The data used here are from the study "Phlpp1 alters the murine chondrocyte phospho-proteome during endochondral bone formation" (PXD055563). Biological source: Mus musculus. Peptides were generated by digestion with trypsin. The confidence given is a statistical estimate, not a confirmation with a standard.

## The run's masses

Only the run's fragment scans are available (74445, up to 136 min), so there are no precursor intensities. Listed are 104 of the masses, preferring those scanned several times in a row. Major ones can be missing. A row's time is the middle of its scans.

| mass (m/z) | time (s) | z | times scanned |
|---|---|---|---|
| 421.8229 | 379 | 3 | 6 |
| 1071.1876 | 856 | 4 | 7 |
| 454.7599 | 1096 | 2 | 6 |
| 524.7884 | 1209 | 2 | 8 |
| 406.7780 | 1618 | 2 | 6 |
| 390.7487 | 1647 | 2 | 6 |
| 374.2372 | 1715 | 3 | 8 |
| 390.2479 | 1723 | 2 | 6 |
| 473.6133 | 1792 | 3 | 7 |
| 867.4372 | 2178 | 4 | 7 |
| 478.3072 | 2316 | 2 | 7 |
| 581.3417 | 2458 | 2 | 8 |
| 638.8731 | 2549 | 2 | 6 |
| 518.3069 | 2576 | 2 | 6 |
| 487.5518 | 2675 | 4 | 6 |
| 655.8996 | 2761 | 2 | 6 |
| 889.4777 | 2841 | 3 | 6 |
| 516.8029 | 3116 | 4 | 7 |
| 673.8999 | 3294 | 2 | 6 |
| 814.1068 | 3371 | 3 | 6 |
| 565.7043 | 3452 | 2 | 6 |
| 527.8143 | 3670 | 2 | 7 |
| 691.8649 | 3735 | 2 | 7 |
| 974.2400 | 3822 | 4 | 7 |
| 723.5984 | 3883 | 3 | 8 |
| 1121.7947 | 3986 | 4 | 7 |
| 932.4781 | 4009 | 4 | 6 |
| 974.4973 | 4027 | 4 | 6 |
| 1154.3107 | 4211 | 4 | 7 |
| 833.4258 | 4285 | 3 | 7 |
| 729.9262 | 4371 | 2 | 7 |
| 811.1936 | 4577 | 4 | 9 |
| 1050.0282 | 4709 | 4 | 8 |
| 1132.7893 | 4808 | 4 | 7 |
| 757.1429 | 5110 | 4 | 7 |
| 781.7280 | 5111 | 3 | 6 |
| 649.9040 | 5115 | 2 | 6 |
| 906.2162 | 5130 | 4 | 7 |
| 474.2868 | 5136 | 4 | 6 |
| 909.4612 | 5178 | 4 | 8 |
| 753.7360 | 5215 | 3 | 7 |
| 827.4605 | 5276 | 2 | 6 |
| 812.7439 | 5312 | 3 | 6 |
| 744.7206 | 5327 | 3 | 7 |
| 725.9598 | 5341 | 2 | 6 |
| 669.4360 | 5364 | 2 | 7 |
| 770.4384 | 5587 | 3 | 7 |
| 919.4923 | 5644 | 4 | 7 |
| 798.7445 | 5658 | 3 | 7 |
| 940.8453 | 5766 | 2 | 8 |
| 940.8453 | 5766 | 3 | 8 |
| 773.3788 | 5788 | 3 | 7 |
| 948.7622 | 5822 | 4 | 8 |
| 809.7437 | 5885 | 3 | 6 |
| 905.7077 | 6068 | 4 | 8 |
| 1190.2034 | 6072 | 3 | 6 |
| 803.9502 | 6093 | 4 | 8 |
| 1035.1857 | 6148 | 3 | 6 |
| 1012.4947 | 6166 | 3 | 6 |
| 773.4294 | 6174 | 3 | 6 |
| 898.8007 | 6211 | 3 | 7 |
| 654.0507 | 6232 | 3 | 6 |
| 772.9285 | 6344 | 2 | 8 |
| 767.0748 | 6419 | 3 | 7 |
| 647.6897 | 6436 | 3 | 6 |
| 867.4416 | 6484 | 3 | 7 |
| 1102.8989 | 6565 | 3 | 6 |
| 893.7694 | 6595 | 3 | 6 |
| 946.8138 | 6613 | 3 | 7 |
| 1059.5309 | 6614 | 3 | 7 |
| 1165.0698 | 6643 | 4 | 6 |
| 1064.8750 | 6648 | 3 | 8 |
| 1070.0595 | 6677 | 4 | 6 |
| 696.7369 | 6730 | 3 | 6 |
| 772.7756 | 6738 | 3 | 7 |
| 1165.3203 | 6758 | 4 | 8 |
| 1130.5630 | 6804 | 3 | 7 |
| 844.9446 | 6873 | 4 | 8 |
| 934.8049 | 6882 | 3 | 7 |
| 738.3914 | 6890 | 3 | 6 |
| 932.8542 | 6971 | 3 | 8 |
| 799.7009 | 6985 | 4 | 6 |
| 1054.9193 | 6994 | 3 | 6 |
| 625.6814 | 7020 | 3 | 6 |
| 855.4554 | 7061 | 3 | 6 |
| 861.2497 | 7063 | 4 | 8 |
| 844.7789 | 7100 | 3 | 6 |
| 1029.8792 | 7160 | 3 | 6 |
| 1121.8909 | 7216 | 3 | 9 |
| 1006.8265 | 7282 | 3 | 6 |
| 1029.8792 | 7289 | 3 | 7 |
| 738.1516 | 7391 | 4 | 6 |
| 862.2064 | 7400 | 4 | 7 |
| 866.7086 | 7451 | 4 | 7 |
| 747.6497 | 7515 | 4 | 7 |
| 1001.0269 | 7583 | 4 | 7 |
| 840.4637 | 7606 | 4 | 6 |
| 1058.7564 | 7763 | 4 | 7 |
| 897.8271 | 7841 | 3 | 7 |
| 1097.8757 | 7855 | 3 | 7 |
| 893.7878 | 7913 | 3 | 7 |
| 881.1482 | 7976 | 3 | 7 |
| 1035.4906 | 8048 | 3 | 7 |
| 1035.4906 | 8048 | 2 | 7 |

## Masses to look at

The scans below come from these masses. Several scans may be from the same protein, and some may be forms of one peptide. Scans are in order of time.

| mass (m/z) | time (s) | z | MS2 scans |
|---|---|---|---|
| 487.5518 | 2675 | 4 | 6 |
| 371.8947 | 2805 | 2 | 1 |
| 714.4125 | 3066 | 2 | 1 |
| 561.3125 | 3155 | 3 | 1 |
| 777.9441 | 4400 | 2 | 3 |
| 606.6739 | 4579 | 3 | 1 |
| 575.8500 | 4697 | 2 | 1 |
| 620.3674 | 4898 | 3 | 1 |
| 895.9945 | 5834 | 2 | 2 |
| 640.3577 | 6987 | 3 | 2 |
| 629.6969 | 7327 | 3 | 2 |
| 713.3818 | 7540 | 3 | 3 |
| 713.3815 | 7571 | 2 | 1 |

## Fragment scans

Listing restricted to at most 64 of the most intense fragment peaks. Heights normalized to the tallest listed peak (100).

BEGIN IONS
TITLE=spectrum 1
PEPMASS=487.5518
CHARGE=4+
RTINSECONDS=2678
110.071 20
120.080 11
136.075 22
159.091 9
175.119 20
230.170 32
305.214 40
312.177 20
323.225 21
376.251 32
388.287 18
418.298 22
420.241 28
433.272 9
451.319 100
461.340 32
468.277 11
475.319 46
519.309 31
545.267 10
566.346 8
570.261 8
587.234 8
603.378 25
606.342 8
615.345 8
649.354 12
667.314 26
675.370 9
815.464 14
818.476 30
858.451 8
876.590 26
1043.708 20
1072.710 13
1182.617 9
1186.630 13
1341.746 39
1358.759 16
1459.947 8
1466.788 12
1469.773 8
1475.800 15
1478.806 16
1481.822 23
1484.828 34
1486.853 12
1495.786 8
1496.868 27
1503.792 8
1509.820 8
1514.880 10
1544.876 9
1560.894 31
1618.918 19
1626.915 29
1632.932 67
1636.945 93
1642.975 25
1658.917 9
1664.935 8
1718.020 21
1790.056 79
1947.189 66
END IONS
Likeliest peptide: (+304.21)-K(+304.21)RPVYEDK(+304.21)
Confidence: toss-up, 40%
Close rivals: nothing close
Protein: Eukaryotic translation initiation factor 5B (Eif5b, Q05D44), if the peptide is right
Peak annotations: 451.319 y1 +K(+304.21), 566.346 y2 +D, 858.451 y4 +YE, 1496.868 b7, 876.590 b2-NH3, 1072.710 b4-NH3, 1947.189 prec, 136.075 Imm-Y, 305.214 intact tag

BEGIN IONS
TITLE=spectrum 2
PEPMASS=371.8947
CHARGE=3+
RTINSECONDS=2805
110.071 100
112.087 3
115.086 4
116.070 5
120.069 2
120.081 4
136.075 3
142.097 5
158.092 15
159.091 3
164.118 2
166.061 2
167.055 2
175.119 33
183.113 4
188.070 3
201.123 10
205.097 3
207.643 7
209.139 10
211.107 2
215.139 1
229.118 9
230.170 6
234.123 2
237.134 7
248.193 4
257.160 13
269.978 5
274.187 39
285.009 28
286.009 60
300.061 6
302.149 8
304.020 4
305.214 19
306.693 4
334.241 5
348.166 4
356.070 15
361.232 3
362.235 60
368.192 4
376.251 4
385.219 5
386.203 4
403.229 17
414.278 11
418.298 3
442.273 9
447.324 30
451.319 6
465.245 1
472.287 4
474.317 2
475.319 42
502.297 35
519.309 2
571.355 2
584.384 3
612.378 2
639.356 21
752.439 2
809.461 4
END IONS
Likeliest peptide: (+304.21)-GLHVEVR
Confidence: near certain, 98%
Close rivals: nothing close
Protein: ATPase MORC2A (Morc2a, Q69ZX6)
Peak annotations: 175.119 y1 +R, 274.187 y2 +V, 403.229 y3 +E, 502.297 y4 +V, 639.356 y5 +H, 752.439 y6 +L, 362.235 b1 +(+304.21)-G, 475.319 b2 +L, 612.378 b3 +H, 306.693 b3²⁺, 158.092 y1-NH3, 257.160 y2-NH3, 385.219 y3-H2O, 386.203 y3-NH3, 334.241 a1, 447.324 a2, 584.384 a3, 201.123 internal VE-CO, 209.139 internal HV-CO, 211.107 internal VE-H2O, 229.118 internal VE, 237.134 internal HV, 465.245 internal HVEV, 110.071 Imm-H, 112.087 Imm-R-NH3, 305.214 intact tag

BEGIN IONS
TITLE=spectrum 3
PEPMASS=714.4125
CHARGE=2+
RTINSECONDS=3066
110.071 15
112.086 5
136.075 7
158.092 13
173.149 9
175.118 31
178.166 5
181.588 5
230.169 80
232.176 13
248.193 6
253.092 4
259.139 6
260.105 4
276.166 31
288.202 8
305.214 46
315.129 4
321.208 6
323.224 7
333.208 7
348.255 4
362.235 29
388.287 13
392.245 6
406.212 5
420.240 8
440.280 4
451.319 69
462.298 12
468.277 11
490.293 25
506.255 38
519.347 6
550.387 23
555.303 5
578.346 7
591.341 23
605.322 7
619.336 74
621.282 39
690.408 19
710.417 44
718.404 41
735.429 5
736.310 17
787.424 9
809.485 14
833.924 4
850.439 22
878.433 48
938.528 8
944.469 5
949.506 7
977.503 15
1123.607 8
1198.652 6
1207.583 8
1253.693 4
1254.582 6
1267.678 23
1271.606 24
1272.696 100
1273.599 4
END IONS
Likeliest peptide: (+304.21)-GQEVC(+57.02)VK(+304.21)
Confidence: near certain, 99%
Close rivals: nothing close
Protein: Eukaryotic translation initiation factor 5B (Eif5b, Q05D44)
Peak annotations: 451.319 y1 +K(+304.21), 550.387 y2 +V, 710.417 y3 +C(+57.02), 809.485 y4 +V, 938.528 y5 +E, 362.235 b1 +(+304.21)-G, 490.293 b2 +Q, 619.336 b3 +E, 718.404 b4 +V, 878.433 b5 +C(+57.02), 977.503 b6 +V, 462.298 a2, 591.341 a3, 690.408 a4, 850.439 a5, 949.506 a6, 305.214 intact tag

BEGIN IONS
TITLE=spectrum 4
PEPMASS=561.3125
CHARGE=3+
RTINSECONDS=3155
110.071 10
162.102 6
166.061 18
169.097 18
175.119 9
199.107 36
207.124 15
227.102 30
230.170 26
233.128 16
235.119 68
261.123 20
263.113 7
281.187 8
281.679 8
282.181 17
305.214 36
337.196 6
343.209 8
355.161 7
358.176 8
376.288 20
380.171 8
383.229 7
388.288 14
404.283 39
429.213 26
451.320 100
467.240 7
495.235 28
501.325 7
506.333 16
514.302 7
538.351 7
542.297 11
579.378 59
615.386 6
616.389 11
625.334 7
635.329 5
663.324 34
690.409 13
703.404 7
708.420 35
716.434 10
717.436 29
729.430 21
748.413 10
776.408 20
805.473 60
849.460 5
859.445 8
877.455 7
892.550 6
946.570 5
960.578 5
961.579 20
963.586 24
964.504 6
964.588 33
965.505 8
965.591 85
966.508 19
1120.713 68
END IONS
Likeliest peptide: none found

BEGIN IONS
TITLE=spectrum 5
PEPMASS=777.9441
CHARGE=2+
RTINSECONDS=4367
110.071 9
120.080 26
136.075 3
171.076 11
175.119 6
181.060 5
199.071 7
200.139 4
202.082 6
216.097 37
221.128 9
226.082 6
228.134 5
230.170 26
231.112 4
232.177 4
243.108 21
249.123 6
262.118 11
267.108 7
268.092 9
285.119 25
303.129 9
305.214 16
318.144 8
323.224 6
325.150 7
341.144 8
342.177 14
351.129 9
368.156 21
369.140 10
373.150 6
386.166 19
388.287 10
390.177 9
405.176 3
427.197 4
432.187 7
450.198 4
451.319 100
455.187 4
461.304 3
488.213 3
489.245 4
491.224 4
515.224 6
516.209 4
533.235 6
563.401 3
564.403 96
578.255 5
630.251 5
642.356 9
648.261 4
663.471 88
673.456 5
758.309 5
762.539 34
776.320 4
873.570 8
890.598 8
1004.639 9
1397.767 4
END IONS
Likeliest peptide: TNSTFNQVVLK(+304.21)
Confidence: near certain, 99%
Close rivals: nothing close
Protein: Large ribosomal subunit protein eL18 (Rpl18, P35980)
Peak annotations: 451.319 y1 +K(+304.21), 564.403 y2 +L, 663.471 y3 +V, 762.539 y4 +V, 890.598 y5 +Q, 1004.639 y6 +N, 216.097 b2 +TN, 303.129 b3 +S, 873.570 y5-NH3, 199.071 b2-NH3, 285.119 b3-H2O, 386.166 b4-H2O, 533.235 b5-H2O, 648.261 b6-NH3, 776.320 b7-NH3, 200.139 internal QV-CO, 202.082 internal NS, 221.128 internal TF-CO, 228.134 internal QV, 231.112 internal TF-H2O, 243.108 internal NQ, 249.123 internal TF, 262.118 internal FN, 342.177 internal NQV, 390.177 internal FNQ, 450.198 internal NSTF, 489.245 internal FNQV, 491.224 internal TFNQ, 120.080 Imm-F, 305.214 intact tag

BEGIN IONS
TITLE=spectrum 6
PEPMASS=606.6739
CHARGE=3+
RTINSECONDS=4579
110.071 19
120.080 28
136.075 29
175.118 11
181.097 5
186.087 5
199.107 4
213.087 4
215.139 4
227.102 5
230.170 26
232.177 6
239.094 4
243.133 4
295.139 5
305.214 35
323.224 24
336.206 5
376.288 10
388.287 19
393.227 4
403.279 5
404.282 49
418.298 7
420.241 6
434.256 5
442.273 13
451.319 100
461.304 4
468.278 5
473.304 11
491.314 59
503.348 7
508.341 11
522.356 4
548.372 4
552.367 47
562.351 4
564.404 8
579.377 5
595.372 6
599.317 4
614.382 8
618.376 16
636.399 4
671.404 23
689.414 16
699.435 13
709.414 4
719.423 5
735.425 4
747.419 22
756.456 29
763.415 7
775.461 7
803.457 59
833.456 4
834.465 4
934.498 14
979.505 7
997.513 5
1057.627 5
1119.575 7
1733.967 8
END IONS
Likeliest peptide: (+304.21)-VSPTNMQGFTK(+304.21)
Confidence: near certain, 99%
Close rivals: nothing close
Protein: Histone deacetylase 3 (Hdac3, O88895)
Peak annotations: 451.319 y1 +K(+304.21), 552.367 y2 +T, 699.435 y3 +F, 756.456 y4 +G, 404.282 b1 +(+304.21)-V, 491.314 b2 +S, 689.414 b4 +PT, 803.457 b5 +N, 934.498 b6 +M, 1119.575 b8 +QG, 473.304 b2-H2O, 671.404 b4-H2O, 376.288 a1, 775.461 a5, 181.097 internal PT-H2O, 186.087 internal QG, 199.107 internal PT, 120.080 Imm-F, 305.214 intact tag

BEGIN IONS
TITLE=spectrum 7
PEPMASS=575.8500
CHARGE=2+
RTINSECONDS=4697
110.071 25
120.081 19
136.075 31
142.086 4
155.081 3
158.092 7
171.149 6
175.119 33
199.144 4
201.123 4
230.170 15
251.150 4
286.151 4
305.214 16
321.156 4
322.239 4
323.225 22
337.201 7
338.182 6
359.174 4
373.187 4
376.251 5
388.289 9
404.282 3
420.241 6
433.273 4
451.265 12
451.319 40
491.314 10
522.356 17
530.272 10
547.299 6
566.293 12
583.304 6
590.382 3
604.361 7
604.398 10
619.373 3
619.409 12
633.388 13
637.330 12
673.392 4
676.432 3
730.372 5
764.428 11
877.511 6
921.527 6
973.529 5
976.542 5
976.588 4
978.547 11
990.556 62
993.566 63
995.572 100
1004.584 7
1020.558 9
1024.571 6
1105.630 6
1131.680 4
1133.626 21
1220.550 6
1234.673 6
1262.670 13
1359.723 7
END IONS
Likeliest peptide: (+304.21)-TINMLVR
Confidence: very likely, 90%
Close rivals: nothing close
Protein: Lanosterol synthase (Lss, Q8BLN5)
Peak annotations: 175.119 y1 +R, 633.388 b3 +(+304.21)-TIN, 764.428 b4 +M, 877.511 b5 +L, 976.588 b6 +V, 158.092 y1-NH3, 305.214 intact tag

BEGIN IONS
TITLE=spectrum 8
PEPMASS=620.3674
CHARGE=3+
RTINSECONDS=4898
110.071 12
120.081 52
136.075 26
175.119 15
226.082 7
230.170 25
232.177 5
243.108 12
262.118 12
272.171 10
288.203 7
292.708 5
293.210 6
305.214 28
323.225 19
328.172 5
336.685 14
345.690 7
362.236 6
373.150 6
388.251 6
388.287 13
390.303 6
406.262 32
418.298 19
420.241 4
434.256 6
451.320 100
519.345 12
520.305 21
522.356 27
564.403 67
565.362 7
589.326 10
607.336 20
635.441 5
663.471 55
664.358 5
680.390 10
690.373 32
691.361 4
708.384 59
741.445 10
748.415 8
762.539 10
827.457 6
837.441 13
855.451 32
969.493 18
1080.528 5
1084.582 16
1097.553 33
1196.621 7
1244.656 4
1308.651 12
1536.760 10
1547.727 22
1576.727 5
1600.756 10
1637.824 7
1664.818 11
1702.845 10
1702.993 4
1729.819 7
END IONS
Against scan 5, this peptide measures about 304.21 Da heavier. The peaks in common include that scan's y1, y2, y3 and y4. Shifted by that mass: scan 5's b2 to 520.305, b3 to 607.336.
Likeliest peptide: (+304.21)-TNSTFNQVVLK(+304.21)
Confidence: near certain, 99%
Close rivals: nothing close
Protein: Large ribosomal subunit protein eL18 (Rpl18, P35980)
Peak annotations: 451.320 y1 +K(+304.21), 564.403 y2 +L, 663.471 y3 +V, 762.539 y4 +V, 406.262 b1 +(+304.21)-T, 520.305 b2 +N, 607.336 b3 +S, 708.384 b4 +T, 855.451 b5 +F, 969.493 b6 +N, 1097.553 b7 +Q, 1196.621 b8 +V, 589.326 b3-H2O, 690.373 b4-H2O, 691.361 b4-NH3, 837.441 b5-H2O, 1080.528 b7-NH3, 680.390 a4, 827.457 a5, 243.108 internal NQ, 262.118 internal FN, 120.081 Imm-F, 305.214 intact tag

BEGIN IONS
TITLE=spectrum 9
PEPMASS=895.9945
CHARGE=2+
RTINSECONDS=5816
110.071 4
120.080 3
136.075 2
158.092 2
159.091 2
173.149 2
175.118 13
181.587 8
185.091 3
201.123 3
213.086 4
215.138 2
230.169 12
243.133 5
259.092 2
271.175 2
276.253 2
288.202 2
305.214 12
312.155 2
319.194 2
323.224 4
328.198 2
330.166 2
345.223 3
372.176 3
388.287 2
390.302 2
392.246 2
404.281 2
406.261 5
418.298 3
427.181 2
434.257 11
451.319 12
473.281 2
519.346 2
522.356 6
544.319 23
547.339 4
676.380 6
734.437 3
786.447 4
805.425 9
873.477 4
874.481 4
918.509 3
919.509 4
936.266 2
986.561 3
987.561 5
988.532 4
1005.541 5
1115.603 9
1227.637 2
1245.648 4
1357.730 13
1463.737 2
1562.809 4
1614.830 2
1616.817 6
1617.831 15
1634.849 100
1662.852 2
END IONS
Likeliest peptide: (+304.21)-ELEELSLEAQGIR
Confidence: near certain, 99%
Close rivals: nothing close
Protein: Eukaryotic translation initiation factor 5B (Eif5b, Q05D44)
Peak annotations: 175.118 y1 +R, 288.202 y2 +I, 345.223 y3 +G, 473.281 y4 +Q, 544.319 y5 +A, 786.447 y7 +LE, 873.477 y8 +S, 986.561 y9 +L, 1115.603 y10 +E, 1357.730 y12 +LE, 434.257 b1 +(+304.21)-E, 547.339 b2 +L, 676.380 b3 +E, 805.425 b4 +E, 918.509 b5 +L, 1005.541 b6 +S, 158.092 y1-NH3, 271.175 y2-NH3, 328.198 y3-NH3, 406.261 a1, 519.346 a2, 312.155 internal ELS-H2O, 330.166 internal ELS, 372.176 internal LEE, 305.214 intact tag, 874.481 y8 13C

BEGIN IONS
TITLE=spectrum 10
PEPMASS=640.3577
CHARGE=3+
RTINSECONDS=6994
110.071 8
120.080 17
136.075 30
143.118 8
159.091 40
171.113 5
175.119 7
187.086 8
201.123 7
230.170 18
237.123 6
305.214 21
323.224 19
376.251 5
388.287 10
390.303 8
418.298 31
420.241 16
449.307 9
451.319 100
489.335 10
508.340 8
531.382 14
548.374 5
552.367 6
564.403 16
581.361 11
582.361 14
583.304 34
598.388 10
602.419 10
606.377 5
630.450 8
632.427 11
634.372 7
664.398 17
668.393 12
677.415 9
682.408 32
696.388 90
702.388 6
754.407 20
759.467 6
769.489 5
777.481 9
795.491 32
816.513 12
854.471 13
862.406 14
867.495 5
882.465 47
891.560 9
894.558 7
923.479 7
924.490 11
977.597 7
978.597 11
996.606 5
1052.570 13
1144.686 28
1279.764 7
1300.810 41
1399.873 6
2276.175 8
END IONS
Likeliest peptide: (+304.21)-DYLWLGLDGMK(+304.21)
Confidence: near certain, 99%
Close rivals: nothing close
Protein: Lanosterol synthase (Lss, Q8BLN5)
Peak annotations: 451.319 y1 +K(+304.21), 582.361 y2 +M, 754.407 y4 +DG, 867.495 y5 +L, 420.241 b1 +(+304.21)-D, 583.304 b2 +Y, 696.388 b3 +L, 882.465 b4 +W, 1052.570 b6 +LG, 668.393 a3, 854.471 a4, 143.118 internal LG-CO, 171.113 internal LG, 136.075 Imm-Y, 159.091 Imm-W, 305.214 intact tag

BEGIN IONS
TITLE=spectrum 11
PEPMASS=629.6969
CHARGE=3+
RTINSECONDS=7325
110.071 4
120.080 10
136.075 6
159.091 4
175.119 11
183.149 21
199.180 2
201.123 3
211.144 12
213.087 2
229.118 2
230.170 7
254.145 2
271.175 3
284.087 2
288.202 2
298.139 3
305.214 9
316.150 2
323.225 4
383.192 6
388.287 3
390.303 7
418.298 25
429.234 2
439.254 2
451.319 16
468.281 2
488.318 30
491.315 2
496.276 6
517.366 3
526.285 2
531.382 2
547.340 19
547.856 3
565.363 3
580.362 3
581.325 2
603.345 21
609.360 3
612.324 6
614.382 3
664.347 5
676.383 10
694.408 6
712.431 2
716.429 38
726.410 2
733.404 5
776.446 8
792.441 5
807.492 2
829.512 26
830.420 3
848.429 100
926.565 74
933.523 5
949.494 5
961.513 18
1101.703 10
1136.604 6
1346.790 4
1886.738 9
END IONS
Likeliest peptide: (+304.21)-IEEGDLPLIDSLIR
Confidence: near certain, 99%
Close rivals: nothing close
Protein: Protein SAAL1 (Saal1, Q9D2C2)
Peak annotations: 175.119 y1 +R, 288.202 y2 +I, 488.318 y4 +SL, 603.345 y5 +D, 716.429 y6 +I, 829.512 y7 +L, 926.565 y8 +P, 418.298 b1 +(+304.21)-I, 547.340 b2 +E, 676.383 b3 +E, 733.404 b4 +G, 848.429 b5 +D, 961.513 b6 +L, 271.175 y2-NH3, 830.420 b5-H2O, 390.303 a1, 933.523 a6, 183.149 internal LP-CO, 201.123 internal SL, 211.144 internal LP, 229.118 internal DL, 298.139 internal IDS-H2O, 316.150 internal IDS, 383.192 internal GDLP, 429.234 internal LIDS, 439.254 internal DLPL, 526.285 internal PLIDS, 305.214 intact tag

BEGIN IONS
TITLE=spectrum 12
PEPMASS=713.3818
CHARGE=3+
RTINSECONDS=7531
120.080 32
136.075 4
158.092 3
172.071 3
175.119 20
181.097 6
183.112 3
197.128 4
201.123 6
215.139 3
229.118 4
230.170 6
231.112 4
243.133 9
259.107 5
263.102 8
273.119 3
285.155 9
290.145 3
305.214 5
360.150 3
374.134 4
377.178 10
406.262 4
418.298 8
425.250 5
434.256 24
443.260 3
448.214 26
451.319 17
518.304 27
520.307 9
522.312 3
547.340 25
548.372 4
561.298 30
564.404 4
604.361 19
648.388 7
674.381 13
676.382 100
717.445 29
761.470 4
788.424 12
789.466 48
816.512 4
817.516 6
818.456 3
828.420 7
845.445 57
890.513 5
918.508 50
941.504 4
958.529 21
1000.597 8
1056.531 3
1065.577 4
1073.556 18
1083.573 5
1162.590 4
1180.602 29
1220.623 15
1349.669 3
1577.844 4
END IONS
Likeliest peptide: (+304.21)-ELELEFDLGNLLASDR
Confidence: near certain, 99%
Close rivals: nothing close
Protein: Ribosome biogenesis regulatory protein homolog (Rrs1, Q9CYH6)
Peak annotations: 175.119 y1 +R, 290.145 y2 +D, 377.178 y3 +S, 448.214 y4 +A, 561.298 y5 +L, 674.381 y6 +L, 788.424 y7 +N, 845.445 y8 +G, 958.529 y9 +L, 1073.556 y10 +D, 1220.623 y11 +F, 1349.669 y12 +E, 434.256 b1 +(+304.21)-E, 547.340 b2 +L, 676.382 b3 +E, 789.466 b4 +L, 918.508 b5 +E, 1065.577 b6 +F, 1180.602 b7 +D, 1577.844 b11, 158.092 y1-NH3, 273.119 y2-NH3, 360.150 y3-NH3, 828.420 y8-NH3, 941.504 y9-NH3, 1056.531 y10-NH3, 1162.590 b7-H2O, 406.262 a1, 648.388 a3, 761.470 a4, 890.513 a5, 172.071 internal GN, 201.123 internal DL-CO, 215.139 internal LE-CO, 229.118 internal DL, 243.133 internal LE, 263.102 internal FD, 285.155 internal LGN, 120.080 Imm-F, 305.214 intact tag

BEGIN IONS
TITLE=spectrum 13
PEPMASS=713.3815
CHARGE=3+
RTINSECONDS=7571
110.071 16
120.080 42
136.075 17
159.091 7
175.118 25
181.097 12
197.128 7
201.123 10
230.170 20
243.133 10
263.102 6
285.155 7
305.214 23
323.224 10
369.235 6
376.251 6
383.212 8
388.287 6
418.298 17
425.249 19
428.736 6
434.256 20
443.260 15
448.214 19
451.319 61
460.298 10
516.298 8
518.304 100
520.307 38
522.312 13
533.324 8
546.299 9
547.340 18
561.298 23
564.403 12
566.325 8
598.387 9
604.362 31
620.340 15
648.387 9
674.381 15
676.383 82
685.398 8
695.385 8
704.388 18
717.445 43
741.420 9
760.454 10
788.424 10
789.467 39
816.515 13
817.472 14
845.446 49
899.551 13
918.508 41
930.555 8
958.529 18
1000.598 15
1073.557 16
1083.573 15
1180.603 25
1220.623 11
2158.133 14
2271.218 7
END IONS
The same precursor as scan 12. The peaks in common include that scan's y4, y5, y6, y7, y8, y9, y10 and y11.
Likeliest peptide: (+304.21)-ELELEFDLGNLLASDR
Confidence: near certain, 99%
Close rivals: nothing close
Protein: Ribosome biogenesis regulatory protein homolog (Rrs1, Q9CYH6)
Peak annotations: 175.118 y1 +R, 448.214 y4 +ASD, 561.298 y5 +L, 674.381 y6 +L, 788.424 y7 +N, 845.446 y8 +G, 958.529 y9 +L, 1073.557 y10 +D, 1220.623 y11 +F, 434.256 b1 +(+304.21)-E, 547.340 b2 +L, 676.383 b3 +E, 789.467 b4 +L, 918.508 b5 +E, 1180.603 b7 +FD, 648.387 a3, 285.155 internal LGN, 120.080 Imm-F, 305.214 intact tag

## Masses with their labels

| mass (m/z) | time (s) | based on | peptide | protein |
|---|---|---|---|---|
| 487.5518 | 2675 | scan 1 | (+304.21)-K(+304.21)RPVYEDK(+304.21) (only a guess) | Eif5b, if the peptide is right |
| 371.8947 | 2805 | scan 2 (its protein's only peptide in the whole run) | (+304.21)-GLHVEVR | Morc2a (rests on one peptide) |
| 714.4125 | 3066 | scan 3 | (+304.21)-GQEVC(+57.02)VK(+304.21) | Eif5b |
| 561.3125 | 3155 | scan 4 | unknown | - |
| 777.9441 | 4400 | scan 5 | TNSTFNQVVLK(+304.21) | Rpl18 |
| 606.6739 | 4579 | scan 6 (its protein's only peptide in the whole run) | (+304.21)-VSPTNMQGFTK(+304.21) | Hdac3 (rests on one peptide) |
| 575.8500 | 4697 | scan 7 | (+304.21)-TINMLVR | Lss |
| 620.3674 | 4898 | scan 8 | (+304.21)-TNSTFNQVVLK(+304.21) | Rpl18 |
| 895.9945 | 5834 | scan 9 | (+304.21)-ELEELSLEAQGIR | Eif5b |
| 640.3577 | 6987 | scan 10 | (+304.21)-DYLWLGLDGMK(+304.21) | Lss |
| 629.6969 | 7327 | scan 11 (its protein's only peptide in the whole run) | (+304.21)-IEEGDLPLIDSLIR | Saal1 (rests on one peptide) |
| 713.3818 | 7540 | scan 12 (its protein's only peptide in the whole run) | (+304.21)-ELELEFDLGNLLASDR | Rrs1 (rests on one peptide) |
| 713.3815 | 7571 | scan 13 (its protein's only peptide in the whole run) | (+304.21)-ELELEFDLGNLLASDR | Rrs1 (rests on one peptide) |

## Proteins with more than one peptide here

- Scans 3 and 9: 2 peptides of Eukaryotic translation initiation factor 5B (Eif5b, Q05D44). These scans cover residues 61-73 and 1150-1156 of its 1216 residues. Scan 1 may belong here too.
- Scans 7 and 10: 2 peptides of Lanosterol synthase (Lss, Q8BLN5). These scans cover residues 342-348 and 368-378 of its 733 residues.